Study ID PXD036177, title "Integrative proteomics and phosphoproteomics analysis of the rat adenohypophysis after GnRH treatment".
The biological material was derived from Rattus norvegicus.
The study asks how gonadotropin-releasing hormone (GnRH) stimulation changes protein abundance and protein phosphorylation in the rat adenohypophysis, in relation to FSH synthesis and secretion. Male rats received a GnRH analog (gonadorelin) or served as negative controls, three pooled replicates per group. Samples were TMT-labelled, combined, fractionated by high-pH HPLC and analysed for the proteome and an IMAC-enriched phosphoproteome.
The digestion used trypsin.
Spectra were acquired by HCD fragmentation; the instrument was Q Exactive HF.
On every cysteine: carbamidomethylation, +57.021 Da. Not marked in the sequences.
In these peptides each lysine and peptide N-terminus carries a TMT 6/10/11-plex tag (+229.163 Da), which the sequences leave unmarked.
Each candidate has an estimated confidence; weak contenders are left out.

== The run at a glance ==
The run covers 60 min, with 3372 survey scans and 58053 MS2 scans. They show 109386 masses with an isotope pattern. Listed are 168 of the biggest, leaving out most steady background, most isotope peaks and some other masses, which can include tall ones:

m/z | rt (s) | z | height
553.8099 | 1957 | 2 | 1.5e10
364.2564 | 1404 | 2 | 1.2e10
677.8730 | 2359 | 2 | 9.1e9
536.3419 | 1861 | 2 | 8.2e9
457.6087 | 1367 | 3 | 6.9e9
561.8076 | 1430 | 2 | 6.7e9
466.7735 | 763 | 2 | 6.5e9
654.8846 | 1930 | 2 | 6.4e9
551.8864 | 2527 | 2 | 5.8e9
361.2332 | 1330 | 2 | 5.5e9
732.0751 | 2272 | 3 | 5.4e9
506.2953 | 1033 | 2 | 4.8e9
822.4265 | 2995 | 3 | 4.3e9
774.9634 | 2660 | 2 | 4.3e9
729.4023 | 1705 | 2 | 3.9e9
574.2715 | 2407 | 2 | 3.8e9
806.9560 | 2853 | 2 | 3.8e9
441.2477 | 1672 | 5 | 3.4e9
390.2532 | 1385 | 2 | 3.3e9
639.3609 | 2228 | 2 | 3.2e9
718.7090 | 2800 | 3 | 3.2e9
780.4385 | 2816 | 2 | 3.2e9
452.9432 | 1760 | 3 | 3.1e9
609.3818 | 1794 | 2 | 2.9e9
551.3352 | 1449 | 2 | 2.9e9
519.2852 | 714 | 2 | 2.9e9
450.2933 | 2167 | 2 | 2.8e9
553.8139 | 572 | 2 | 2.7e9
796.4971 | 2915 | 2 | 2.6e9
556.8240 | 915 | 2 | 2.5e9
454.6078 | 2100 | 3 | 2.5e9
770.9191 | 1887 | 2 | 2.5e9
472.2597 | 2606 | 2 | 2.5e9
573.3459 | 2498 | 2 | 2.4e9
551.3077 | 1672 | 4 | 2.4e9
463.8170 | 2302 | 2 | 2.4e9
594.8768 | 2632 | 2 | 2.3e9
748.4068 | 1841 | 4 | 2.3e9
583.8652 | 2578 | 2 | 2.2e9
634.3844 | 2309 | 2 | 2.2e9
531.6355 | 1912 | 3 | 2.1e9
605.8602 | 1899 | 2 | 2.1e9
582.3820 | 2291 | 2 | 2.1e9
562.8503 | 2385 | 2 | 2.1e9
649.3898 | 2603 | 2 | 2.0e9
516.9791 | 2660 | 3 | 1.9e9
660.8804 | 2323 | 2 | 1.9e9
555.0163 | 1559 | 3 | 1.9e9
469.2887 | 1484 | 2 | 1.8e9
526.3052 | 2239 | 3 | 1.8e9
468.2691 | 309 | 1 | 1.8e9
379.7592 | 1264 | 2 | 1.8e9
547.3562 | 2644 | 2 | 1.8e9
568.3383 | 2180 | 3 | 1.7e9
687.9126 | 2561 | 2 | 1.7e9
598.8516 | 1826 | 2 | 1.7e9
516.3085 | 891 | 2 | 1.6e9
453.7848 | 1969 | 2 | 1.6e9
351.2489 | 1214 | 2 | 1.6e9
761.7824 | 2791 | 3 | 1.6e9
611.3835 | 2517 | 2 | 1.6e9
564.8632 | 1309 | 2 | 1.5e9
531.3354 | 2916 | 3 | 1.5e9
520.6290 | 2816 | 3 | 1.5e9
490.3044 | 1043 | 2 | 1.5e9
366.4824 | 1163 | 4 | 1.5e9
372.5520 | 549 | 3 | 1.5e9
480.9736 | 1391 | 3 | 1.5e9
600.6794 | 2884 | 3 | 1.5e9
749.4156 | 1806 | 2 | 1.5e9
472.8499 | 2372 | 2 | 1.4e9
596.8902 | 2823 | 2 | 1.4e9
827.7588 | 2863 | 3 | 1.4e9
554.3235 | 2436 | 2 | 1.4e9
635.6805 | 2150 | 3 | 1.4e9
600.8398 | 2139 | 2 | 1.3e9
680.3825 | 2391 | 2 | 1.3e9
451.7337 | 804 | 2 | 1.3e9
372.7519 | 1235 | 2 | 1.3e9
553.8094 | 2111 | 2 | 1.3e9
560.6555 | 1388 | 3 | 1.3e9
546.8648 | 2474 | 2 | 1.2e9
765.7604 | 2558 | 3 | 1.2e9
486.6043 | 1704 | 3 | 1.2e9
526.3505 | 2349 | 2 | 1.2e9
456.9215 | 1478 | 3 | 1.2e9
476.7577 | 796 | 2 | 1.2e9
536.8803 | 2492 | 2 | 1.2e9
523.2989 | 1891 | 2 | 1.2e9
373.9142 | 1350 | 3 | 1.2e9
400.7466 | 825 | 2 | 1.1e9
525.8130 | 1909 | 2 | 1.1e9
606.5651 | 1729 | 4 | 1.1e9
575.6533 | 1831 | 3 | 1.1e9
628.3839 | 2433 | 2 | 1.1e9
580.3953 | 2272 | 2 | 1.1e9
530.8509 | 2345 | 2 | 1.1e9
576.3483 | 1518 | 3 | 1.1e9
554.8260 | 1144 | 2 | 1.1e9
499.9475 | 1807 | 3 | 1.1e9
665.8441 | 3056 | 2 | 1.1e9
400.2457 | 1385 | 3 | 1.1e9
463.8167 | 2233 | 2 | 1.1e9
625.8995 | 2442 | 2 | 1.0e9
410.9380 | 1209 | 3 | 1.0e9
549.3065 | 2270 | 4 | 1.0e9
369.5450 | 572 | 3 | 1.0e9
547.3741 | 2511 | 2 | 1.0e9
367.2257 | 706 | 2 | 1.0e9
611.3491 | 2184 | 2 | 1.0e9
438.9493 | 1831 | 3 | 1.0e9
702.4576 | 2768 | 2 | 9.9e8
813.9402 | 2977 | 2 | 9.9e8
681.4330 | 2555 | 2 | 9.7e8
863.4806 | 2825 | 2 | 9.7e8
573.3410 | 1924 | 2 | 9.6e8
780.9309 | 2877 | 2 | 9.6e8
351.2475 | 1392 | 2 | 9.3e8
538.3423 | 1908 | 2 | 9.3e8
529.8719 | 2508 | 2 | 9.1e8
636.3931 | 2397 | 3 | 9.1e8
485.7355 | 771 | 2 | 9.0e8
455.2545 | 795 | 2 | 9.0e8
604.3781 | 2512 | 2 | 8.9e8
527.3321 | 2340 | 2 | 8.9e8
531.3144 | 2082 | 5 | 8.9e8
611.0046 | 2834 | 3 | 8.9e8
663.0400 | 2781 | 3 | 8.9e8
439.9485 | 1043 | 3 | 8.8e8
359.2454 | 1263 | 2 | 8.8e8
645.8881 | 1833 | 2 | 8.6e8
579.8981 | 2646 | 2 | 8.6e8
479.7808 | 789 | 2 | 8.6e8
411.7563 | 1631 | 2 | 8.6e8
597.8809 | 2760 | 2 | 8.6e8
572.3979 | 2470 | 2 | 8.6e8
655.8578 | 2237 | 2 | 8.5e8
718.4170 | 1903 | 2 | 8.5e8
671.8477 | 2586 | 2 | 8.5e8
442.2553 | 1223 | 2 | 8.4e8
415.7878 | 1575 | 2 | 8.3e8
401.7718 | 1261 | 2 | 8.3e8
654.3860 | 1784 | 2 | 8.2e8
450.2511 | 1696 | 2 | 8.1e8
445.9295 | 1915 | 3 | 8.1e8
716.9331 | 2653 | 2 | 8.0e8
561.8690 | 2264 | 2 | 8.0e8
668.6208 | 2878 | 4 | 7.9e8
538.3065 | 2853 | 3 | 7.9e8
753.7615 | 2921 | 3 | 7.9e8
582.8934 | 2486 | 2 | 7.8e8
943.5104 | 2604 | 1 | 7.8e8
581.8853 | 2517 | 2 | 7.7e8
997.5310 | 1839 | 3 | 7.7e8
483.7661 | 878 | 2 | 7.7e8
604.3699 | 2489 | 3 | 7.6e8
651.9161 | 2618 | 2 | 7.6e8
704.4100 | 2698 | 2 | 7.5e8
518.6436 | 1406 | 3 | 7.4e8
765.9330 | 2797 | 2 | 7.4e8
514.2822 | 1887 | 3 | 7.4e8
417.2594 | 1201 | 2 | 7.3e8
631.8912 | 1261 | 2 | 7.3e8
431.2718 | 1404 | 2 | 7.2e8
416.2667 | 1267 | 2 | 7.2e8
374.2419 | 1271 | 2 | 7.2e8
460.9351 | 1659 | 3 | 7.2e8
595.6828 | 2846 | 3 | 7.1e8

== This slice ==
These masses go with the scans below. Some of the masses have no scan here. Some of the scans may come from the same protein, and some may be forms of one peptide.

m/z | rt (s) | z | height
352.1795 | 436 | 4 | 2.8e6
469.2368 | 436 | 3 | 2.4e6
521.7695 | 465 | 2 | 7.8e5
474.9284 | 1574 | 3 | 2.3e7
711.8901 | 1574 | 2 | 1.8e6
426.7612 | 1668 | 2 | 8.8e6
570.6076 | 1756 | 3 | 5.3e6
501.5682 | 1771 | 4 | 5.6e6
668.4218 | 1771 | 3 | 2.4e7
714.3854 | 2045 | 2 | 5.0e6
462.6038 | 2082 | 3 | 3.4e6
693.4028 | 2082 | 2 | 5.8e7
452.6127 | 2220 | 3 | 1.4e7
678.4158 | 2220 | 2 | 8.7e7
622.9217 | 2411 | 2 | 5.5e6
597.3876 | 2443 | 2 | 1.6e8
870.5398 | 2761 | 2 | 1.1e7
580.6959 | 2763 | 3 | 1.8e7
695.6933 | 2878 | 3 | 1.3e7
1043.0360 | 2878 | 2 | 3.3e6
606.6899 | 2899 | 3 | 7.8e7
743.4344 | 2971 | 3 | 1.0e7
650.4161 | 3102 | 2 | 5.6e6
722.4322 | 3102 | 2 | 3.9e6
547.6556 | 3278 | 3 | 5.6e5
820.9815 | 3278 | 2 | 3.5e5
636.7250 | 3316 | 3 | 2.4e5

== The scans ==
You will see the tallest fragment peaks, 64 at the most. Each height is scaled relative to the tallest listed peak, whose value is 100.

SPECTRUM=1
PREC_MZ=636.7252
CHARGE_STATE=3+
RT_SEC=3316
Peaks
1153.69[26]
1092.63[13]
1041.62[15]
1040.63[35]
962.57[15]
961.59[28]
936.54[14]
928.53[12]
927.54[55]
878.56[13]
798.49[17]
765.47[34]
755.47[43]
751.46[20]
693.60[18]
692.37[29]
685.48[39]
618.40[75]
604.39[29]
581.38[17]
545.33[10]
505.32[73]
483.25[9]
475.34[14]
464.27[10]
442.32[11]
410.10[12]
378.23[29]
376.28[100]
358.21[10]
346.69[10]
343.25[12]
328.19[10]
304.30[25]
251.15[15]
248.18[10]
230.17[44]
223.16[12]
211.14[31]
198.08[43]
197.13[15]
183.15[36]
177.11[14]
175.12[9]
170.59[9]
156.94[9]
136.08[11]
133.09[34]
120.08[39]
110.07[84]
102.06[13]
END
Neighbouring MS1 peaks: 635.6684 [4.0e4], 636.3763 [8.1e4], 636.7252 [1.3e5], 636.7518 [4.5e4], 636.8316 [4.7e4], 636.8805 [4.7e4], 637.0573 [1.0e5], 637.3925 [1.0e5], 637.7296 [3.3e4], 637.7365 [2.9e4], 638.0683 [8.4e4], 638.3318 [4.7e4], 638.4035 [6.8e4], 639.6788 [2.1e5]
Proposed sequence: INEVLELLHLEK (prob. 0.99)
From: ATP-binding cassette, subfamily G (WHITE), member 3-like 3 (Abcg3l2, A0A0G2JTZ9)
Annotation: 376.28 -> y1; 505.32 -> y2; 618.40 -> y3; 755.47 -> y4; 378.23 -> y4²⁺; 343.25 -> b1; 798.49 -> b5; 927.54 -> b6; 1040.63 -> b7; 1153.69 -> b8; 223.16 -> int. LH-CO; 251.15 -> int. LH; 102.06 -> imm. E; 110.07 -> imm. H; 230.17 -> tag ion

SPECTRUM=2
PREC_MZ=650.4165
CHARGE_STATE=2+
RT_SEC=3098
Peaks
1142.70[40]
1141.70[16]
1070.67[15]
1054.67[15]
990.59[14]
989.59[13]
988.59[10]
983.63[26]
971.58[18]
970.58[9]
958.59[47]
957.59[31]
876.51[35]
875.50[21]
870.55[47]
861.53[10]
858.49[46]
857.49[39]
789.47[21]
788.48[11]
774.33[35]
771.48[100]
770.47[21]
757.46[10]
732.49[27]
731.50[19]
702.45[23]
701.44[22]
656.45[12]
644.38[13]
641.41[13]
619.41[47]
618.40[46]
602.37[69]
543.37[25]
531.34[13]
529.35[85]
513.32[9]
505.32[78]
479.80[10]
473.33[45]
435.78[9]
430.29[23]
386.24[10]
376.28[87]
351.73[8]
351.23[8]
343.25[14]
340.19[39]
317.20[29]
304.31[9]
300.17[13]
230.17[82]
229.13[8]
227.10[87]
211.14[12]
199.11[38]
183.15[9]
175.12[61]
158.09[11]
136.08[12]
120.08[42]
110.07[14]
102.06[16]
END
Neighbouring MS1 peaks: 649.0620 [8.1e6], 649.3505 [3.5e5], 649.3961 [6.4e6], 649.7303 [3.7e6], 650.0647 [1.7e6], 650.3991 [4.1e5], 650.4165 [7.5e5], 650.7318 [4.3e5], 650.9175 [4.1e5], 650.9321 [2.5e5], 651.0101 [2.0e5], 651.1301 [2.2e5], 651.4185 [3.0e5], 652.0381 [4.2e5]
Proposed sequence: SLLLDVLAAR (prob. 0.99)
From: ATP-binding cassette, subfamily G (WHITE), member 3-like 3 (Abcg3l2, A0A0G2JTZ9)
Annotation: 175.12 -> y1; 529.35 -> y5; 644.38 -> y6; 757.46 -> y7; 435.78 -> y8²⁺; 317.20 -> b1; 430.29 -> b2; 543.37 -> b3; 656.45 -> b4; 771.48 -> b5; 870.55 -> b6; 983.63 -> b7; 1054.67 -> b8; 158.09 -> y1-NH3; 229.13 -> y2-NH3; 300.17 -> y3-NH3; 641.41 -> prec-H2O²⁺; 230.17 -> tag ion

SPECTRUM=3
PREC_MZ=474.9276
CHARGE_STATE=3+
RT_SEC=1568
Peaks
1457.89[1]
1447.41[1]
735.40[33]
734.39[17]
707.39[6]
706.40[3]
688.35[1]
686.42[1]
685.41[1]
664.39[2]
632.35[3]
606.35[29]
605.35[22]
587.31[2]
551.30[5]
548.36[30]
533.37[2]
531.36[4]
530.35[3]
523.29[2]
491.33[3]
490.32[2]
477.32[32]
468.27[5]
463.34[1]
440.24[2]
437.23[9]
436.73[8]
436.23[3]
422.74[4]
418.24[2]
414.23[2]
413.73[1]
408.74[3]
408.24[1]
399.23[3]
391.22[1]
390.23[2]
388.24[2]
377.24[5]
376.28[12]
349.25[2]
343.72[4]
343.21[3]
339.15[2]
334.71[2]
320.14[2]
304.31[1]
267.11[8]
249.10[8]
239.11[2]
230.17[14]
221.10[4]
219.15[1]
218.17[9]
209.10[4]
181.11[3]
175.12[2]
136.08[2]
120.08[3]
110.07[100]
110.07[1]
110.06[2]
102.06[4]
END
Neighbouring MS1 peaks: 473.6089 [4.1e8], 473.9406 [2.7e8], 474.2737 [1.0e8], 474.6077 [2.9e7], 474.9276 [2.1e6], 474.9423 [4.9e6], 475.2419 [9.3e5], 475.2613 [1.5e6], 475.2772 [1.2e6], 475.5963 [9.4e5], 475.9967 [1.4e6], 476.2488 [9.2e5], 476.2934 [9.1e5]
Proposed sequence: GTYLATFHQR (prob. 0.99)
From: Eukaryotic translation initiation factor 3 subunit B (Eif3b, Q4G061)
Annotation: 175.12 -> y1; 440.24 -> y3; 587.31 -> y4; 688.35 -> y5; 436.73 -> y7²⁺; 388.24 -> b2; 551.30 -> b3; 664.39 -> b4; 110.07 -> imm. H; 120.08 -> imm. F; 136.08 -> imm. Y; 230.17 -> tag ion; 437.23 -> y7²⁺ isotope

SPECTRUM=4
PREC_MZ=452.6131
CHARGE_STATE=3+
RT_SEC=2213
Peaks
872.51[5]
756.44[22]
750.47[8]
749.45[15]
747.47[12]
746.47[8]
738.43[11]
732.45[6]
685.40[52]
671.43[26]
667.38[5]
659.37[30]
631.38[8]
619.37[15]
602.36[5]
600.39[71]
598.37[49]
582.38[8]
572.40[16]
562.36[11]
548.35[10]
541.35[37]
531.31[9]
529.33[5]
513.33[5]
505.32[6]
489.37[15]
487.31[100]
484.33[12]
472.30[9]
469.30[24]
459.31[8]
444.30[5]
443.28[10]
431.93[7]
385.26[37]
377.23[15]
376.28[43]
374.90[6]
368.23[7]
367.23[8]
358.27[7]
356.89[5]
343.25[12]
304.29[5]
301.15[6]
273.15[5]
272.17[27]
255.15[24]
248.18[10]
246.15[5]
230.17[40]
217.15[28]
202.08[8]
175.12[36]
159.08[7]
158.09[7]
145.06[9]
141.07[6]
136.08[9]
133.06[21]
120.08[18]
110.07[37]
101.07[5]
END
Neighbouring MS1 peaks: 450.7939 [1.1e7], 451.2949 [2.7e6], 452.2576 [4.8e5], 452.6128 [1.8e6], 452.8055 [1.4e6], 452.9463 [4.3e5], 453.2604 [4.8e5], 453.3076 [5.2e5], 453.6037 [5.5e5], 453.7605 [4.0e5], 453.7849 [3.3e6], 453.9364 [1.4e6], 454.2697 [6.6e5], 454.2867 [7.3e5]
Proposed sequence: GVTIASGGVLPR (prob. 0.99)
From: Core histone macro-H2A (Macroh2a2, B1WC28)
Annotation: 175.12 -> y1; 272.17 -> y2; 385.26 -> y3; 484.33 -> y4; 541.35 -> y5; 598.37 -> y6; 685.40 -> y7; 756.44 -> y8; 487.31 -> b3; 600.39 -> b4; 671.43 -> b5; 872.51 -> b8; 158.09 -> y1-NH3; 255.15 -> y2-NH3; 368.23 -> y3-NH3; 667.38 -> y7-H2O; 738.43 -> y8-H2O; 469.30 -> b3-H2O; 582.38 -> b4-H2O; 358.27 -> a2; 459.31 -> a3; 572.40 -> a4; 141.07 -> int. AS-H2O; 145.06 -> int. SG; 159.08 -> int. AS; 202.08 -> int. SGG; 301.15 -> int. SGGV; 230.17 -> tag ion

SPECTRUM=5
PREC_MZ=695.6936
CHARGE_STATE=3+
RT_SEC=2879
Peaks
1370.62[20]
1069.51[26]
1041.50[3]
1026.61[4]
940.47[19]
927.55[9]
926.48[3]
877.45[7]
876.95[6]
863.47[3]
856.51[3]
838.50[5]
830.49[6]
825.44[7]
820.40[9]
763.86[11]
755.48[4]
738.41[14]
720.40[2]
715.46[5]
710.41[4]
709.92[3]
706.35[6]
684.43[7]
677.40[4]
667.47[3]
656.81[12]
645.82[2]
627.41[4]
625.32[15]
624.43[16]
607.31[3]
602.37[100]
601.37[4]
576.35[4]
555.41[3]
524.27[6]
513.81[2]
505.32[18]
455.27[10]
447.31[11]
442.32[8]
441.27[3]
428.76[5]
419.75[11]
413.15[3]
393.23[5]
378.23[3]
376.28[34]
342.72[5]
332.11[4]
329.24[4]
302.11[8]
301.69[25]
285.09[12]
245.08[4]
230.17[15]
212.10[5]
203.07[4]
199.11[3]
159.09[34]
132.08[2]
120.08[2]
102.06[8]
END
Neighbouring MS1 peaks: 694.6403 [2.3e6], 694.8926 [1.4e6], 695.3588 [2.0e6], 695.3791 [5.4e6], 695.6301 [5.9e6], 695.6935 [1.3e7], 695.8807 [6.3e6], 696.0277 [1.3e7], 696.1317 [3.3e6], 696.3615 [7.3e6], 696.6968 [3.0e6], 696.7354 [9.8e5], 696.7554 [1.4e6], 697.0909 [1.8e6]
Proposed sequence: YMTISDEWDIPEK (prob. 0.99)
From: Eukaryotic translation initiation factor 3 subunit B (Eif3b, Q4G061)
Annotation: 376.28 -> y1; 505.32 -> y2; 602.37 -> y3; 301.69 -> y3²⁺; 715.46 -> y4; 830.49 -> y5; 393.23 -> b1; 524.27 -> b2; 625.32 -> b3; 738.41 -> b4; 825.44 -> b5; 940.47 -> b6; 1069.51 -> b7; 1370.62 -> b9; 607.31 -> b3-H2O; 720.40 -> b4-H2O; 710.41 -> a4; 203.07 -> int. SD; 245.08 -> int. DE; 302.11 -> int. WD; 332.11 -> int. SDE; 102.06 -> imm. E; 159.09 -> imm. W; 230.17 -> tag ion

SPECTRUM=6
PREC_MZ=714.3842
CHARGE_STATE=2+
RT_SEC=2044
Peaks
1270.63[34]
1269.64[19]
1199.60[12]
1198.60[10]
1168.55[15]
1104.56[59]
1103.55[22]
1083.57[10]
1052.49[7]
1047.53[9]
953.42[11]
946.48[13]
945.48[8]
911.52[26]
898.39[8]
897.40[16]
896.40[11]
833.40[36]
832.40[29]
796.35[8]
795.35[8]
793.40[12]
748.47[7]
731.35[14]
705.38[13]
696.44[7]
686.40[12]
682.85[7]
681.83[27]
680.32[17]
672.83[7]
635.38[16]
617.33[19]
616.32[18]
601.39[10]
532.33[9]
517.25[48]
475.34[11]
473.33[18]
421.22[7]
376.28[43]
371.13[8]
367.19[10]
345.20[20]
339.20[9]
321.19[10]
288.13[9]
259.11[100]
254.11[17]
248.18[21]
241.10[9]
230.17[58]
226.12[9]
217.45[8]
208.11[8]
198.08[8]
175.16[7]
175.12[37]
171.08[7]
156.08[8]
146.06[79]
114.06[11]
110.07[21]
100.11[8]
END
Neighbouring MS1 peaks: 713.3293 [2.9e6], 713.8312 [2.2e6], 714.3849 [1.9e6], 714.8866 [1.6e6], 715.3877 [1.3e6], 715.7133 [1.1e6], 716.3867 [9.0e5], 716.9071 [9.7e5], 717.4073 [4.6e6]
Proposed sequence: N(+0.98)GDYLCVK (prob. 0.99)
From: Eukaryotic translation initiation factor 3 subunit B (Eif3b, Q4G061)
Annotation: 376.28 -> y1; 475.34 -> y2; 635.38 -> y3; 911.52 -> y5; 1083.57 -> y7; 345.20 -> b1; 517.25 -> b3; 793.40 -> b5; 953.42 -> b6; 1052.49 -> b7; 705.38 -> prec-H2O²⁺; 230.17 -> tag ion

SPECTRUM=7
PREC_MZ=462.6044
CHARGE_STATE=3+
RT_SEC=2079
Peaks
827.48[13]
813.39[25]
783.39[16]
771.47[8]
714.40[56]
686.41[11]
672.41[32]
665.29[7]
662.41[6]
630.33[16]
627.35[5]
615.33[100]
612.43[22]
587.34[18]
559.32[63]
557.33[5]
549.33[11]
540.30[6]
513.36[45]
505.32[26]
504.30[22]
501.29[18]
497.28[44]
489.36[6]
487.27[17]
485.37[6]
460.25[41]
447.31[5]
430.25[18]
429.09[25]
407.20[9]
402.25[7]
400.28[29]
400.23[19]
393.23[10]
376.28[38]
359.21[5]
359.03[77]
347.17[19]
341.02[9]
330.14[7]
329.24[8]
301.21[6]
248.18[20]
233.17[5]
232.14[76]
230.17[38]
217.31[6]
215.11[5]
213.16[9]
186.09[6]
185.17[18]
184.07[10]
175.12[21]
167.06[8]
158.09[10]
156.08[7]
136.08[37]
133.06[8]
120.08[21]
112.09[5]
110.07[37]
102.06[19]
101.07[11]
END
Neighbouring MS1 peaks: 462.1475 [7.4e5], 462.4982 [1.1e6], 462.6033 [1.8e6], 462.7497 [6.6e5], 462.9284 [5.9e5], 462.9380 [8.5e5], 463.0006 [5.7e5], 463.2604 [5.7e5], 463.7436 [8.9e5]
Proposed sequence: AEGQVLVLDGR (prob. 0.99)
From: Large ribosomal subunit protein uL13 (Rpl13a, P35427)
Annotation: 175.12 -> y1; 232.14 -> y2; 347.17 -> y3; 460.25 -> y4; 559.32 -> y5; 672.41 -> y6; 771.47 -> y7; 301.21 -> b1; 430.25 -> b2; 487.27 -> b3; 615.33 -> b4; 714.40 -> b5; 827.48 -> b6; 158.09 -> y1-NH3; 215.11 -> y2-NH3; 330.14 -> y3-NH3; 402.25 -> a2; 587.34 -> a4; 686.41 -> a5; 101.07 -> imm. Q; 102.06 -> imm. E; 112.09 -> imm. R-NH3; 230.17 -> tag ion

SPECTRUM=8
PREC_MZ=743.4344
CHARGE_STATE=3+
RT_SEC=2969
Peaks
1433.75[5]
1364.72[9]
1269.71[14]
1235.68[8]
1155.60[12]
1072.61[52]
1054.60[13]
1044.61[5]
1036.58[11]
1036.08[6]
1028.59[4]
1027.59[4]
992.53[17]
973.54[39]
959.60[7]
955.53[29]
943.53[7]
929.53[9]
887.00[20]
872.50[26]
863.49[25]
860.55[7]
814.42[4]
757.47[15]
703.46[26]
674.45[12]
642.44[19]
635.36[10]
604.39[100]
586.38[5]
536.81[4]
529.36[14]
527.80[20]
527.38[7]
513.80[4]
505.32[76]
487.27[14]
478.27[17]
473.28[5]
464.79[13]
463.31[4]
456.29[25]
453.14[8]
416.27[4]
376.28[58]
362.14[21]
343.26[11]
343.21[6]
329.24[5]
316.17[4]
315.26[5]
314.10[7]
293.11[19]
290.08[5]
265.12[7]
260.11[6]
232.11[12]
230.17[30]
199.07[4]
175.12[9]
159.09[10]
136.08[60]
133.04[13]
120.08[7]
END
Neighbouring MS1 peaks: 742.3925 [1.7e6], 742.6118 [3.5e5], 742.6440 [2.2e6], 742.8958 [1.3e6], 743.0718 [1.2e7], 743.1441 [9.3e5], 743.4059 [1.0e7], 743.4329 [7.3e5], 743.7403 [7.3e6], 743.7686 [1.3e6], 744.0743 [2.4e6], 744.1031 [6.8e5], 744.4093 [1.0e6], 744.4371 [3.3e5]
Proposed sequence: IIAFWVPEDKDIPAR (prob. 0.99)
From: Eukaryotic translation initiation factor 3 subunit B (Eif3b, Q4G061)
Annotation: 175.12 -> y1; 343.21 -> y3; 456.29 -> y4; 464.79 -> y6²⁺; 1269.71 -> y9; 635.36 -> y9²⁺; 343.26 -> b1; 527.38 -> b3; 674.45 -> b4; 959.60 -> b6; 887.00 -> b11²⁺; 1027.59 -> b14²⁺; 513.80 -> y7-NH3²⁺; 315.26 -> a1; 120.08 -> imm. F; 159.09 -> imm. W; 230.17 -> tag ion

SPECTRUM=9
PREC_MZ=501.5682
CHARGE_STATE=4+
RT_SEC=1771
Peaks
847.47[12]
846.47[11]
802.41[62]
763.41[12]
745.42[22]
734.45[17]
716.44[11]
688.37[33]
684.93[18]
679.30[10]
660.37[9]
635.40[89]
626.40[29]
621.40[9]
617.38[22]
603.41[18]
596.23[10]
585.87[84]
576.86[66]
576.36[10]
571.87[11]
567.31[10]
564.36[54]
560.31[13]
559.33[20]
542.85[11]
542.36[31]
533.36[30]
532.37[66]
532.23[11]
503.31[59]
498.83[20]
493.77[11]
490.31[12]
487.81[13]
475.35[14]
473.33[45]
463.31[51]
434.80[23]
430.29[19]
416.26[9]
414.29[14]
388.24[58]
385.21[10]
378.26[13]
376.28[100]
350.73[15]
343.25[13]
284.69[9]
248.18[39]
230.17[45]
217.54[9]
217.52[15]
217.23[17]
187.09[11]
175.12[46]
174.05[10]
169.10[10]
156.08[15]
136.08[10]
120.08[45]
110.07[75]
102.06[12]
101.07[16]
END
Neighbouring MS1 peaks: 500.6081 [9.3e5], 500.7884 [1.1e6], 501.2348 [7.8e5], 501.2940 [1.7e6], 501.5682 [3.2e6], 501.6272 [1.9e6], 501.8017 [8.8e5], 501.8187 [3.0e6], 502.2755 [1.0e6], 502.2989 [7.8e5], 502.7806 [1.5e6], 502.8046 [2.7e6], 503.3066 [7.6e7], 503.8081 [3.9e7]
Proposed sequence: KPALQSSVVATSK (prob. 0.99)
From: Pinin (Pnn, D3ZAY8)
Annotation: 376.28 -> y1; 463.31 -> y2; 564.36 -> y3; 635.40 -> y4; 378.26 -> b3²⁺; 434.80 -> b4²⁺; 498.83 -> b5²⁺; 542.36 -> b6²⁺; 585.87 -> b7²⁺; 684.93 -> b9²⁺; 617.38 -> y4-H2O; 559.33 -> y9-H2O²⁺; 576.86 -> b7-H2O²⁺; 626.40 -> b8-H2O²⁺; 101.07 -> imm. Q; 230.17 -> tag ion
Another precursor seems to contribute: DLTENPAGVK (3+, m/z 501.29): 475.35 -> y2; 532.37 -> y3; 603.41 -> y4; 688.37 -> b4; 802.41 -> b5

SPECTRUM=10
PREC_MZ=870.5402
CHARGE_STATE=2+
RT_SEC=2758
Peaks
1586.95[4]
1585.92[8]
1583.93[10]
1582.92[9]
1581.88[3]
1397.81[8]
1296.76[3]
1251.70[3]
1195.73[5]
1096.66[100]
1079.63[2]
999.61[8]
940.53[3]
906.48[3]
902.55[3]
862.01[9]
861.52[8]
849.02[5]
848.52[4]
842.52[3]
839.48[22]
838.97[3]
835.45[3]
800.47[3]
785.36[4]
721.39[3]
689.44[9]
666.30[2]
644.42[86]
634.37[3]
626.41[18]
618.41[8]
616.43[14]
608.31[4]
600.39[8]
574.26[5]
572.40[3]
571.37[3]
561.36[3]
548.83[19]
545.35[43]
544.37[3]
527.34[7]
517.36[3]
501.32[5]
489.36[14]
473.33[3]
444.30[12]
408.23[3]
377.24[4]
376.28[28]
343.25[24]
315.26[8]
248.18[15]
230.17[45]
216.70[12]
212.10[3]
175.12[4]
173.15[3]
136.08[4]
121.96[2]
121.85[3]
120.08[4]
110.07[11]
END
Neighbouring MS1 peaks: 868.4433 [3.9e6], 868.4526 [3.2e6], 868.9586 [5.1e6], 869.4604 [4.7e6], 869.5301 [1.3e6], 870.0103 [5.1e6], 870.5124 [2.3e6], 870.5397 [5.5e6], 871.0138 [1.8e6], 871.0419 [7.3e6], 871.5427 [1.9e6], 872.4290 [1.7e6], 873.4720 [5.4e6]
Proposed sequence: LTTVPPNVAELK (prob. 0.99)
From: Ras suppressor protein 1 (Rsu1, A0A8I5ZQM5)
Annotation: 376.28 -> y1; 489.36 -> y2; 618.41 -> y3; 689.44 -> y4; 902.55 -> y6; 999.61 -> y7; 1096.66 -> y8; 548.83 -> y8²⁺; 1195.73 -> y9; 1296.76 -> y10; 1397.81 -> y11; 343.25 -> b1; 444.30 -> b2; 545.35 -> b3; 644.42 -> b4; 1251.70 -> b10; 600.39 -> y3-H2O; 1079.63 -> y8-NH3; 527.34 -> b3-H2O; 626.41 -> b4-H2O; 315.26 -> a1; 517.36 -> a3; 616.43 -> a4; 212.10 -> int. PN; 408.23 -> int. VPPN; 608.31 -> int. PPNVAE; 230.17 -> tag ion

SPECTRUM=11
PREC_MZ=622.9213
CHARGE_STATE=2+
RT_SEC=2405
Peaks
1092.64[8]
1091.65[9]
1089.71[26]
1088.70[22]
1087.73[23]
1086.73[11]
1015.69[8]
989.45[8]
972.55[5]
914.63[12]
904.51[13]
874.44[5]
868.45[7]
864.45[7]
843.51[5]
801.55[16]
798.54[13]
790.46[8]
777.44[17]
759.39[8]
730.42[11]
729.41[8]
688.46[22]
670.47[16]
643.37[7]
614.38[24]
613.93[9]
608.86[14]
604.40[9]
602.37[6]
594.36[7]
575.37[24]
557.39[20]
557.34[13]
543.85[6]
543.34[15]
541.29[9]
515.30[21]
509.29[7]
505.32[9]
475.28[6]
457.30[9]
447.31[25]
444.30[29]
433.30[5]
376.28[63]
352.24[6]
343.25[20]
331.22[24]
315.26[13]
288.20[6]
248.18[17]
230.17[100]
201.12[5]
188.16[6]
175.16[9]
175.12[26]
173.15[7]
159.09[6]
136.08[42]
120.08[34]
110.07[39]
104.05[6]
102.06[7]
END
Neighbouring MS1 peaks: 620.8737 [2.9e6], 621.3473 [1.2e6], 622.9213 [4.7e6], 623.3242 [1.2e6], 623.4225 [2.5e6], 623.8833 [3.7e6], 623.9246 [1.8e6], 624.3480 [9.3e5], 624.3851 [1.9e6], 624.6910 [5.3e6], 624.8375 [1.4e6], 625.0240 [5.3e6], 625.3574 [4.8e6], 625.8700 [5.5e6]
Proposed sequence: TLLLQAK (prob. 0.98)
From: Tetratricopeptide repeat protein 39C (Ttc39c, Q0VGK2)
Annotation: 376.28 -> y1; 447.31 -> y2; 575.37 -> y3; 688.46 -> y4; 801.55 -> y5; 914.63 -> y6; 331.22 -> b1; 444.30 -> b2; 557.39 -> b3; 670.47 -> b4; 798.54 -> b5; 613.93 -> prec-H2O²⁺; 230.17 -> tag ion

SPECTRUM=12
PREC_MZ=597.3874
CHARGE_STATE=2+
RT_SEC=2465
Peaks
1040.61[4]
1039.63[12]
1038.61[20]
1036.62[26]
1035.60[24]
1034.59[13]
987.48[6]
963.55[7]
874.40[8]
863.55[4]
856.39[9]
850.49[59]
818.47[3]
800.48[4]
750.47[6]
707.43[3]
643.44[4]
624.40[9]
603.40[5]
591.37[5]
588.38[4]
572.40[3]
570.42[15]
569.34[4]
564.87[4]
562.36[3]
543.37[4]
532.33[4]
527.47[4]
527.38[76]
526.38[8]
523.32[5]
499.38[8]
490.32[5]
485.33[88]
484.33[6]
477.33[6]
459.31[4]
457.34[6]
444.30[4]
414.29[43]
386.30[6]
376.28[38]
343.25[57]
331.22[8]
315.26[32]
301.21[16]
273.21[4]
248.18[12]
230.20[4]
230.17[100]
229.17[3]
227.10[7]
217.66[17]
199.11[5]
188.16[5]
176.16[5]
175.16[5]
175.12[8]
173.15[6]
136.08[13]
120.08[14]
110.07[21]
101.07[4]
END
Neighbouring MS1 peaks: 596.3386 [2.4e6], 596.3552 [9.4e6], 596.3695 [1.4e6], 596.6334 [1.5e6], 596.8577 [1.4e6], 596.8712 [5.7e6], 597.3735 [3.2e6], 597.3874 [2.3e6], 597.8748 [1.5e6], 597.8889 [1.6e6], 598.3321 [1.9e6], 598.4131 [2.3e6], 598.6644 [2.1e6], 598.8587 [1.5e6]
Proposed sequence: LFLFIRR (prob. 0.65); anything else (prob. 0.35)
From: R-spondin 4 (Rspo4, D4ACX0), if the peptide is right
Annotation: 175.12 -> y1; 331.22 -> y2; 444.30 -> y3; 591.37 -> y4; 343.25 -> b1; 490.32 -> b2; 603.40 -> b3; 750.47 -> b4; 863.55 -> b5; 315.26 -> a1; 588.38 -> prec-H2O²⁺; 120.08 -> imm. F; 230.17 -> tag ion

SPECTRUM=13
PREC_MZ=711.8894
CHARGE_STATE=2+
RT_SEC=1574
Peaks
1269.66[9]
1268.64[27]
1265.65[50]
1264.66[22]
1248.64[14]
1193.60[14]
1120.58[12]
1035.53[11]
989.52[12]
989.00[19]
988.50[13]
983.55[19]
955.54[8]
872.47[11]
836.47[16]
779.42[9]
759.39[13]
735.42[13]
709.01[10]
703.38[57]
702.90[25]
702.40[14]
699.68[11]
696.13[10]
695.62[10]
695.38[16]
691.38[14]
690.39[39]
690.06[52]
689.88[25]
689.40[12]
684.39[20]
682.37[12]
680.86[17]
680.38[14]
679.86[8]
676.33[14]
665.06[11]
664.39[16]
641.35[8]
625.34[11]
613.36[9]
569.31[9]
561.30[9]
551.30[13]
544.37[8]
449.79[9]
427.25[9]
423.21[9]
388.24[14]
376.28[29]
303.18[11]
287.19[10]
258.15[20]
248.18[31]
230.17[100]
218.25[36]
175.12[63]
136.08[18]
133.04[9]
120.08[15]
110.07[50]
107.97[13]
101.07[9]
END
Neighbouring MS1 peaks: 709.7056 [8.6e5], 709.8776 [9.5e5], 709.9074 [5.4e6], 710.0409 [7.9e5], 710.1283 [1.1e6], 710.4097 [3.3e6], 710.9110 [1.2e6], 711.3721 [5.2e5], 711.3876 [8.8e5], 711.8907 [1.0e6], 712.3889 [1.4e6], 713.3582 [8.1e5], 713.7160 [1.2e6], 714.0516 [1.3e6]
The same neutral mass as scan 3, at another charge and at about the same time. Shared peaks include scan 3's b2, b3, b4 and y1.
Proposed sequence: GTYLATFHQR (prob. 0.99)
From: Eukaryotic translation initiation factor 3 subunit B (Eif3b, Q4G061)
Annotation: 175.12 -> y1; 303.18 -> y2; 759.39 -> y6; 872.47 -> y7; 1035.53 -> y8; 287.19 -> b1; 388.24 -> b2; 551.30 -> b3; 664.39 -> b4; 735.42 -> b5; 836.47 -> b6; 983.55 -> b7; 1120.58 -> b8; 1248.64 -> b9; 423.21 -> y3-NH3; 955.54 -> a7; 703.38 -> prec-NH3²⁺; 101.07 -> imm. Q; 110.07 -> imm. H; 120.08 -> imm. F; 136.08 -> imm. Y; 230.17 -> tag ion

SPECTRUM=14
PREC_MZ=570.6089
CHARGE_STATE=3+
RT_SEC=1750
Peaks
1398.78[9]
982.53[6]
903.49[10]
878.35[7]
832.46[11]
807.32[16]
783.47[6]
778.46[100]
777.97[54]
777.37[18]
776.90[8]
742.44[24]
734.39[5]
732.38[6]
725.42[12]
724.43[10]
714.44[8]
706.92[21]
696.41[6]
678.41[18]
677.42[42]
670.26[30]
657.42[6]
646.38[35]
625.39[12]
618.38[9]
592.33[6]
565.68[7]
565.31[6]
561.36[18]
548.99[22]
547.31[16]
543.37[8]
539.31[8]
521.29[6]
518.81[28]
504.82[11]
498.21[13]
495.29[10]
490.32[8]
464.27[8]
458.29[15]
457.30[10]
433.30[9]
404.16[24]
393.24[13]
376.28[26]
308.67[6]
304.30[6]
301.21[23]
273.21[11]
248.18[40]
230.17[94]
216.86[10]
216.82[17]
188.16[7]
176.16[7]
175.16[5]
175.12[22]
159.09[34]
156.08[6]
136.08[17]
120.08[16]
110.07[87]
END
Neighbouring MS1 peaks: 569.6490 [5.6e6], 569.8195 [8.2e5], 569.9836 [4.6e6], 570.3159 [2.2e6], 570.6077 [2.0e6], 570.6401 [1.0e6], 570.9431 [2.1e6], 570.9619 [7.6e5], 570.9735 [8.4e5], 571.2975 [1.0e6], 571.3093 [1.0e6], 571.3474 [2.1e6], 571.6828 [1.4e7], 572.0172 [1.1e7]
Proposed sequence: YPGVWAHGDYCR (prob. 0.99)
From: Acetoacetyl-CoA synthetase (Aacs, Q9JMI1)
Annotation: 175.12 -> y1; 498.21 -> y3; 670.26 -> y5; 807.32 -> y6; 404.16 -> y6²⁺; 878.35 -> y7; 393.24 -> b1; 547.31 -> b3; 646.38 -> b4; 832.46 -> b5; 903.49 -> b6; 618.38 -> a4; 110.07 -> imm. H; 136.08 -> imm. Y; 159.09 -> imm. W; 230.17 -> tag ion

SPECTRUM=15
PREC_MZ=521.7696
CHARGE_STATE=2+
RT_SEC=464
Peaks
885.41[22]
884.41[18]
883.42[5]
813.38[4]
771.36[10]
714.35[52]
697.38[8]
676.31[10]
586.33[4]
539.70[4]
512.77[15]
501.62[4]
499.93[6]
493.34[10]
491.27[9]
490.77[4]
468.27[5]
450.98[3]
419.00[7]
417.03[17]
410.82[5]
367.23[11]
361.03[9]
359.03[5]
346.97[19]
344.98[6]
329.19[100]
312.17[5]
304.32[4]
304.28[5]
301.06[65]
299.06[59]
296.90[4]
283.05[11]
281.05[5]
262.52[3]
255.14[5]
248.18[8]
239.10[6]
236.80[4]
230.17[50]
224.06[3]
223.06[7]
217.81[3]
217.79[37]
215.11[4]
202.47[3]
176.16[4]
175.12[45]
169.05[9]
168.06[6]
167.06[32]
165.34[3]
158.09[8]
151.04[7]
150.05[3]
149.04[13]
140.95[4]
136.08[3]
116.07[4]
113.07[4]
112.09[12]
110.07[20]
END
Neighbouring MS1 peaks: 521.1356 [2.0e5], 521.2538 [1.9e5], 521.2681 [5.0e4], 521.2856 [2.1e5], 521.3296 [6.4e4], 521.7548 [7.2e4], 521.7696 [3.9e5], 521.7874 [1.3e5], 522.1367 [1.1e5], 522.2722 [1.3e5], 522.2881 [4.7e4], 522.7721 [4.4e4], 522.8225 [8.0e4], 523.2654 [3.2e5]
Proposed sequence: HTMDGPR (prob. 0.80); anything else (prob. 0.20)
From: Heparan sulfate 2-O-sulfotransferase 1 (Hs2st1, G3V7N0), if the peptide is right
Annotation: 175.12 -> y1; 329.19 -> y3; 676.31 -> y6; 367.23 -> b1; 468.27 -> b2; 714.35 -> b4; 771.36 -> b5; 158.09 -> y1-NH3; 255.14 -> y2-NH3; 312.17 -> y3-NH3; 512.77 -> prec-H2O²⁺; 110.07 -> imm. H; 112.09 -> imm. R-NH3; 230.17 -> tag ion

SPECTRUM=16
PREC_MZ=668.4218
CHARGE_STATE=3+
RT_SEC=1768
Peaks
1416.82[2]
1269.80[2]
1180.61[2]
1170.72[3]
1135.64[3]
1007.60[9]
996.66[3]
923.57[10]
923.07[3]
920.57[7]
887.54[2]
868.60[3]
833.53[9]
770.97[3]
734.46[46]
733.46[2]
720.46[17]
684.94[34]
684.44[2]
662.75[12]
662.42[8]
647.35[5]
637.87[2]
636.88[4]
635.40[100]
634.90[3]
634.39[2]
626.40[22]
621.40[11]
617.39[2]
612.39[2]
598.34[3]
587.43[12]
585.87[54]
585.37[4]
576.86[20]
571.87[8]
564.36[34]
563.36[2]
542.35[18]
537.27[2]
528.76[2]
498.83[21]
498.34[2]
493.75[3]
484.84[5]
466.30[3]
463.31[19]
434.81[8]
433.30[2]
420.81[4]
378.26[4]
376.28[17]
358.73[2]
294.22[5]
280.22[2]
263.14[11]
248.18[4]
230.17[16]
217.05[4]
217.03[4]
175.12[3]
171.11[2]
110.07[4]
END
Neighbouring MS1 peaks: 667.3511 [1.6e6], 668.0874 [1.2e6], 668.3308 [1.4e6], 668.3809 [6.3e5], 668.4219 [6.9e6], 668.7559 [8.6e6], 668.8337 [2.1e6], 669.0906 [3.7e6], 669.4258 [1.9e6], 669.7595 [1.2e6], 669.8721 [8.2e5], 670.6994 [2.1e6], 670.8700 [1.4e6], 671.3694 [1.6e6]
The same neutral mass as scan 9, in a different charge state and at about the same time. Shared peaks include that scan's b5²⁺, b6²⁺, b7²⁺, b9²⁺, y1, y2, y3 and y4.
Proposed sequence: KPALQSSVVATSK (prob. 0.99)
From: Pinin (Pnn, D3ZAY8)
Annotation: 376.28 -> y1; 463.31 -> y2; 564.36 -> y3; 635.40 -> y4; 734.46 -> y5; 833.53 -> y6; 920.57 -> y7; 1007.60 -> y8; 1135.64 -> y9; 1416.82 -> y12; 587.43 -> b1; 294.22 -> b1²⁺; 378.26 -> b3²⁺; 868.60 -> b4; 434.81 -> b4²⁺; 996.66 -> b5; 498.83 -> b5²⁺; 542.35 -> b6²⁺; 1170.72 -> b7; 585.87 -> b7²⁺; 1269.80 -> b8; 684.94 -> b9²⁺; 720.46 -> b10²⁺; 770.97 -> b11²⁺; 617.39 -> y4-H2O; 358.73 -> y5-H2O²⁺; 576.86 -> b7-H2O²⁺; 626.40 -> b8-H2O²⁺; 662.42 -> prec-H2O³⁺; 662.75 -> prec-NH3³⁺; 171.11 -> int. VA; 230.17 -> tag ion

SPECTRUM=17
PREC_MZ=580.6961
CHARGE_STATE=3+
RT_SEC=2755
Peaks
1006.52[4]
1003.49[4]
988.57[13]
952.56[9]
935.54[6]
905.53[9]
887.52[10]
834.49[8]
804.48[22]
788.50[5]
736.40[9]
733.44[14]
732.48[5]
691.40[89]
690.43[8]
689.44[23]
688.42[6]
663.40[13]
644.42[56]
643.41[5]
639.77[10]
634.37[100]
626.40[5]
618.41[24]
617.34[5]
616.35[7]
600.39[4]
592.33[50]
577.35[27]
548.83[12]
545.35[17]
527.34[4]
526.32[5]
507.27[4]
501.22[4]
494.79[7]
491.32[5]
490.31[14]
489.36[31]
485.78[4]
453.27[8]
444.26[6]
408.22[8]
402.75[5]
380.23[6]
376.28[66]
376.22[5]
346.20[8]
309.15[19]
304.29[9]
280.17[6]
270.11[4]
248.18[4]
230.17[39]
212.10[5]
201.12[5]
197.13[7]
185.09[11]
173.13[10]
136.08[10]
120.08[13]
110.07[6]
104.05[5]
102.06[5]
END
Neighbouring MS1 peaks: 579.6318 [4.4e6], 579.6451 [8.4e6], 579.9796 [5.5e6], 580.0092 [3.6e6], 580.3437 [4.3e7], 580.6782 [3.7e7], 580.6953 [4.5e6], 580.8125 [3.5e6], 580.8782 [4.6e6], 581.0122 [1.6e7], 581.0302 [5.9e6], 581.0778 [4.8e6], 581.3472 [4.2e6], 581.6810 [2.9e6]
The same neutral mass as scan 10, at another charge and at about the same time. Recurring here: that scan's b3, b4, y1, y2, y3, y4 and y8²⁺.
Proposed sequence: LTTVPPNVAELK (prob. 0.99)
From: Ras suppressor protein 1 (Rsu1, A0A8I5ZQM5)
Annotation: 376.28 -> y1; 489.36 -> y2; 618.41 -> y3; 689.44 -> y4; 788.50 -> y5; 548.83 -> y8²⁺; 545.35 -> b3; 644.42 -> b4; 952.56 -> b7; 600.39 -> y3-H2O; 527.34 -> b3-H2O; 626.40 -> b4-H2O; 935.54 -> b7-NH3; 309.15 -> int. PPN; 408.22 -> int. VPPN; 102.06 -> imm. E; 230.17 -> tag ion

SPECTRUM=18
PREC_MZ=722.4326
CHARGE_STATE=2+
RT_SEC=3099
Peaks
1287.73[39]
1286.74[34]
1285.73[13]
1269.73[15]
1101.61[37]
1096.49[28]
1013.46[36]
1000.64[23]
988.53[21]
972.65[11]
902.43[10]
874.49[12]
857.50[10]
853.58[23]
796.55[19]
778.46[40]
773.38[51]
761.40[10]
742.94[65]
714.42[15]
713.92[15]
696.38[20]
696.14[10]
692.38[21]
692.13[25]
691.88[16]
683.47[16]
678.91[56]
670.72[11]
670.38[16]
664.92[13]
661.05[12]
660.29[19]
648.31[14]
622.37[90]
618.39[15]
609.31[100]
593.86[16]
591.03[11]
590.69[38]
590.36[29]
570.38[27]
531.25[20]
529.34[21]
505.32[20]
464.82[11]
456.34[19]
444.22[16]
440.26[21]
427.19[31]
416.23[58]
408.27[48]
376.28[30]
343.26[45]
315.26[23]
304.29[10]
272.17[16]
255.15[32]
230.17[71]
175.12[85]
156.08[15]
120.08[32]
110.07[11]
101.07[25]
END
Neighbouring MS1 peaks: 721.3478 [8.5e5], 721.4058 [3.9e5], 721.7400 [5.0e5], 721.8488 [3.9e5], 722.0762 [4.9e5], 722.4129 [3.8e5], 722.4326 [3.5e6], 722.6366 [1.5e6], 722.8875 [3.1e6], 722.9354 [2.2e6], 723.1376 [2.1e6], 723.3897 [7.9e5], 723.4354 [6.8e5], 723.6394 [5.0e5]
Proposed sequence: IINLLGFPGDR (prob. 0.99)
From: Tetratricopeptide repeat protein 39C (Ttc39c, Q0VGK2)
Annotation: 175.12 -> y1; 444.22 -> y4; 648.31 -> y6; 761.40 -> y7; 874.49 -> y8; 988.53 -> y9; 1101.61 -> y10; 343.26 -> b1; 456.34 -> b2; 570.38 -> b3; 683.47 -> b4; 796.55 -> b5; 853.58 -> b6; 1000.64 -> b7; 1269.73 -> b10; 427.19 -> y4-NH3; 315.26 -> a1; 972.65 -> a7; 713.92 -> prec-NH3²⁺; 120.08 -> imm. F; 230.17 -> tag ion

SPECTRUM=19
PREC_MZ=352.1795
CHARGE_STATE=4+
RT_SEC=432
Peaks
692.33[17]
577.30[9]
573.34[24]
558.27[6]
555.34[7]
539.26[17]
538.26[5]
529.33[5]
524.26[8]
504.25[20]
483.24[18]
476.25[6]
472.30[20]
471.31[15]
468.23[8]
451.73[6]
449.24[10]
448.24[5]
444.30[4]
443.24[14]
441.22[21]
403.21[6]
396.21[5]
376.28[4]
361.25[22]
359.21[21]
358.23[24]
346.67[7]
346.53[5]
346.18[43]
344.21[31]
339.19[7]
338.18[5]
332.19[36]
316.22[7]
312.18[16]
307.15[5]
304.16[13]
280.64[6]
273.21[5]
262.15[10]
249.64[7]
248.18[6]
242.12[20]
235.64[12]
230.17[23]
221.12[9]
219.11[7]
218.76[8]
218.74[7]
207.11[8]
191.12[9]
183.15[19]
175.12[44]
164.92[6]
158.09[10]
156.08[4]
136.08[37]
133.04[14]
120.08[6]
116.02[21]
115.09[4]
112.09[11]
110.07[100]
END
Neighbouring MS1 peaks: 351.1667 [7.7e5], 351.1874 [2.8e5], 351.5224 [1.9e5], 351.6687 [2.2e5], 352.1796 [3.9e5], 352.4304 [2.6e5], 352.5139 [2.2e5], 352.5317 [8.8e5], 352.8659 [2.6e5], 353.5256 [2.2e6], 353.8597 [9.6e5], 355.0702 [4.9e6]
Proposed sequence: NCPIDQHHR (prob. 0.99)
From: COUP transcription factor 2 (Nr2f2, O09018)
Annotation: 175.12 -> y1; 312.18 -> y2; 449.24 -> y3; 577.30 -> y4; 692.33 -> y5; 346.67 -> y5²⁺; 403.21 -> y6²⁺; 451.73 -> y7²⁺; 344.21 -> b1; 504.25 -> b2; 158.09 -> y1-NH3; 280.64 -> y4-NH3²⁺; 316.22 -> a1; 476.25 -> a2; 110.07 -> imm. H; 112.09 -> imm. R-NH3; 133.04 -> imm. C(cam); 230.17 -> tag ion

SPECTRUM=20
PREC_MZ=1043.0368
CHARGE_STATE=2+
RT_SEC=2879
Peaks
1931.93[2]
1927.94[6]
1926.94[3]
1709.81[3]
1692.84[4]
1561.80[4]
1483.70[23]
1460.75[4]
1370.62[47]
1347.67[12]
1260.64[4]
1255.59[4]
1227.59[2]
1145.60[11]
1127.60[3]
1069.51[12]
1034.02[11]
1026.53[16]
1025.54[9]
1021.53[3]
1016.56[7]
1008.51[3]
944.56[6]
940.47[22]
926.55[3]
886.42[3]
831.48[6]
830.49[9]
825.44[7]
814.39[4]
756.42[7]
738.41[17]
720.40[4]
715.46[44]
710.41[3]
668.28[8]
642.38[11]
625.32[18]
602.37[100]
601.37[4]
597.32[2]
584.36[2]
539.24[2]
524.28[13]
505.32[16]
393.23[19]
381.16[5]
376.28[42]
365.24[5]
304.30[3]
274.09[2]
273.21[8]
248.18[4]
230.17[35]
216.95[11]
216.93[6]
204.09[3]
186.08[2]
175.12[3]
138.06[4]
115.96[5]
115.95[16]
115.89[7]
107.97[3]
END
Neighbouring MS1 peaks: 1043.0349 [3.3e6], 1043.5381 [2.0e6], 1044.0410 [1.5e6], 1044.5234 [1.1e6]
The same neutral mass as scan 5, at another charge and at about the same time. The peaks in common include that scan's b6, b7, b9, y1, y2, y3, y4 and y5.
Proposed sequence: YMTISDEWDIPEK (prob. 0.99)
From: Eukaryotic translation initiation factor 3 subunit B (Eif3b, Q4G061)
Annotation: 376.28 -> y1; 505.32 -> y2; 602.37 -> y3; 715.46 -> y4; 830.49 -> y5; 1016.56 -> y6; 1145.60 -> y7; 1260.64 -> y8; 1347.67 -> y9; 1460.75 -> y10; 1561.80 -> y11; 1692.84 -> y12; 393.23 -> b1; 524.28 -> b2; 625.32 -> b3; 738.41 -> b4; 825.44 -> b5; 940.47 -> b6; 1069.51 -> b7; 1255.59 -> b8; 1370.62 -> b9; 1483.70 -> b10; 1709.81 -> b12; 584.36 -> y3-H2O; 1127.60 -> y7-H2O; 720.40 -> b4-H2O; 365.24 -> a1; 597.32 -> a3; 710.41 -> a4; 1227.59 -> a8; 1034.02 -> prec-H2O²⁺; 230.17 -> tag ion

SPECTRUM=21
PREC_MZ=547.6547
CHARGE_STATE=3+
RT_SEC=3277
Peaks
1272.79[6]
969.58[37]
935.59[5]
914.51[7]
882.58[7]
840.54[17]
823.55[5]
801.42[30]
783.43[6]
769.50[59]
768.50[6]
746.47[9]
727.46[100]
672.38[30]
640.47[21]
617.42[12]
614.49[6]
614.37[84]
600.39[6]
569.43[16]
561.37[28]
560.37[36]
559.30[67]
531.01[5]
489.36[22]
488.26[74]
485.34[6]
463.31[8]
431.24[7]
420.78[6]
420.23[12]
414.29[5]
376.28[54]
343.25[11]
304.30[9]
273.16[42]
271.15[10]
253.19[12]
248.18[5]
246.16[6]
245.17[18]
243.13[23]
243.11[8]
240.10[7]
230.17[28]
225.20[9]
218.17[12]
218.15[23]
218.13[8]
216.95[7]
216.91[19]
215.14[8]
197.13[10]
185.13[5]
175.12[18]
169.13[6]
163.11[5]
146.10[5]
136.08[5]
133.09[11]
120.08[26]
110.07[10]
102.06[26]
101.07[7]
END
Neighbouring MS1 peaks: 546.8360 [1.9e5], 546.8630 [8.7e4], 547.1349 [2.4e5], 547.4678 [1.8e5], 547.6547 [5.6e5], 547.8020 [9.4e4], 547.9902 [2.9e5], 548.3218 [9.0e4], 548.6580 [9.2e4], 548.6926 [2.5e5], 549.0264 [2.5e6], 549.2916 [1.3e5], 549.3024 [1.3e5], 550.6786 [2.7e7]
Proposed sequence: LAAEILELAGNAAR (prob. 0.99)
From: Core histone macro-H2A (Macroh2a2, B1WC28)
Annotation: 175.12 -> y1; 246.16 -> y2; 431.24 -> y4; 488.26 -> y5; 559.30 -> y6; 672.38 -> y7; 801.42 -> y8; 914.51 -> y9; 343.25 -> b1; 414.29 -> b2; 614.37 -> b4; 727.46 -> b5; 840.54 -> b6; 969.58 -> b7; 185.13 -> int. LA; 215.14 -> int. EI-CO; 243.11 -> int. AGN; 243.13 -> int. EI; 102.06 -> imm. E; 230.17 -> tag ion

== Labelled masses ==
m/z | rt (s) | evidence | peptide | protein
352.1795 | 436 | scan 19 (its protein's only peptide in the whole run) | NCPIDQHHR | Nr2f2 (rests on one peptide)
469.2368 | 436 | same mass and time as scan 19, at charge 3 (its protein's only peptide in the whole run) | NCPIDQHHR | Nr2f2 (rests on one peptide)
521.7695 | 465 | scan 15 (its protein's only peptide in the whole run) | HTMDGPR (uncertain) | Hs2st1, if the peptide is right (rests on one peptide)
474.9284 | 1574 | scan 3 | GTYLATFHQR | Eif3b
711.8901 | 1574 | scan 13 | GTYLATFHQR | Eif3b
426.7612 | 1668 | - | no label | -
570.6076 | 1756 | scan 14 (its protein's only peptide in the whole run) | YPGVWAHGDYCR | Aacs (rests on one peptide)
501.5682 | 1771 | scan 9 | KPALQSSVVATSK | Pnn
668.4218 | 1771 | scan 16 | KPALQSSVVATSK | Pnn
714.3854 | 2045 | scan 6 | N(+0.98)GDYLCVK | Eif3b
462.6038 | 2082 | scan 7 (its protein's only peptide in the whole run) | AEGQVLVLDGR | Rpl13a (rests on one peptide)
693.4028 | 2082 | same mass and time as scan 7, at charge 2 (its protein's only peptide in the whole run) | AEGQVLVLDGR | Rpl13a (rests on one peptide)
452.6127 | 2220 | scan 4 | GVTIASGGVLPR | Macroh2a2
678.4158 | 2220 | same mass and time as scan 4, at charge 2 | GVTIASGGVLPR | Macroh2a2
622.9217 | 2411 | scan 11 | TLLLQAK | Ttc39c
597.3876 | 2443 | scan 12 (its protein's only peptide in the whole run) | LFLFIRR (uncertain) | Rspo4, if the peptide is right (rests on one peptide)
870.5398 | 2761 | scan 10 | LTTVPPNVAELK | Rsu1
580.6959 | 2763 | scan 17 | LTTVPPNVAELK | Rsu1
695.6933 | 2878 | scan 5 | YMTISDEWDIPEK | Eif3b
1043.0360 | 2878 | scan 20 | YMTISDEWDIPEK | Eif3b
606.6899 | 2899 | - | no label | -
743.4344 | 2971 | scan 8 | IIAFWVPEDKDIPAR | Eif3b
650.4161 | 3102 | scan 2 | SLLLDVLAAR | Abcg3l2
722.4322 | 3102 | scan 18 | IINLLGFPGDR | Ttc39c
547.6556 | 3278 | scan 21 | LAAEILELAGNAAR | Macroh2a2
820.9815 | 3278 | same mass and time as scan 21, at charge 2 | LAAEILELAGNAAR | Macroh2a2
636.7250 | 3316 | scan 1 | INEVLELLHLEK | Abcg3l2

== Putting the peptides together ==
- Scans 1 and 2: 2 peptides of ATP-binding cassette, subfamily G (WHITE), member 3-like 3 (Abcg3l2, A0A0G2JTZ9). These scans cover residues 87-96 and 161-172 of its 661 residues.
- Scans 3, 5, 6, 8, 13 and 20: 4 peptides of Eukaryotic translation initiation factor 3 subunit B (Eif3b, Q4G061). These scans cover residues 255-267, 329-338, 461-475 and 505-512 of its 797 residues.
- Scans 4 and 21: 2 peptides of Core histone macro-H2A (Macroh2a2, B1WC28). These scans cover residues 56-69 and 97-108 of its 372 residues.
- Scans 11 and 18: 2 peptides of Tetratricopeptide repeat protein 39C (Ttc39c, Q0VGK2). These scans cover residues 179-189 and 487-493 of its 522 residues.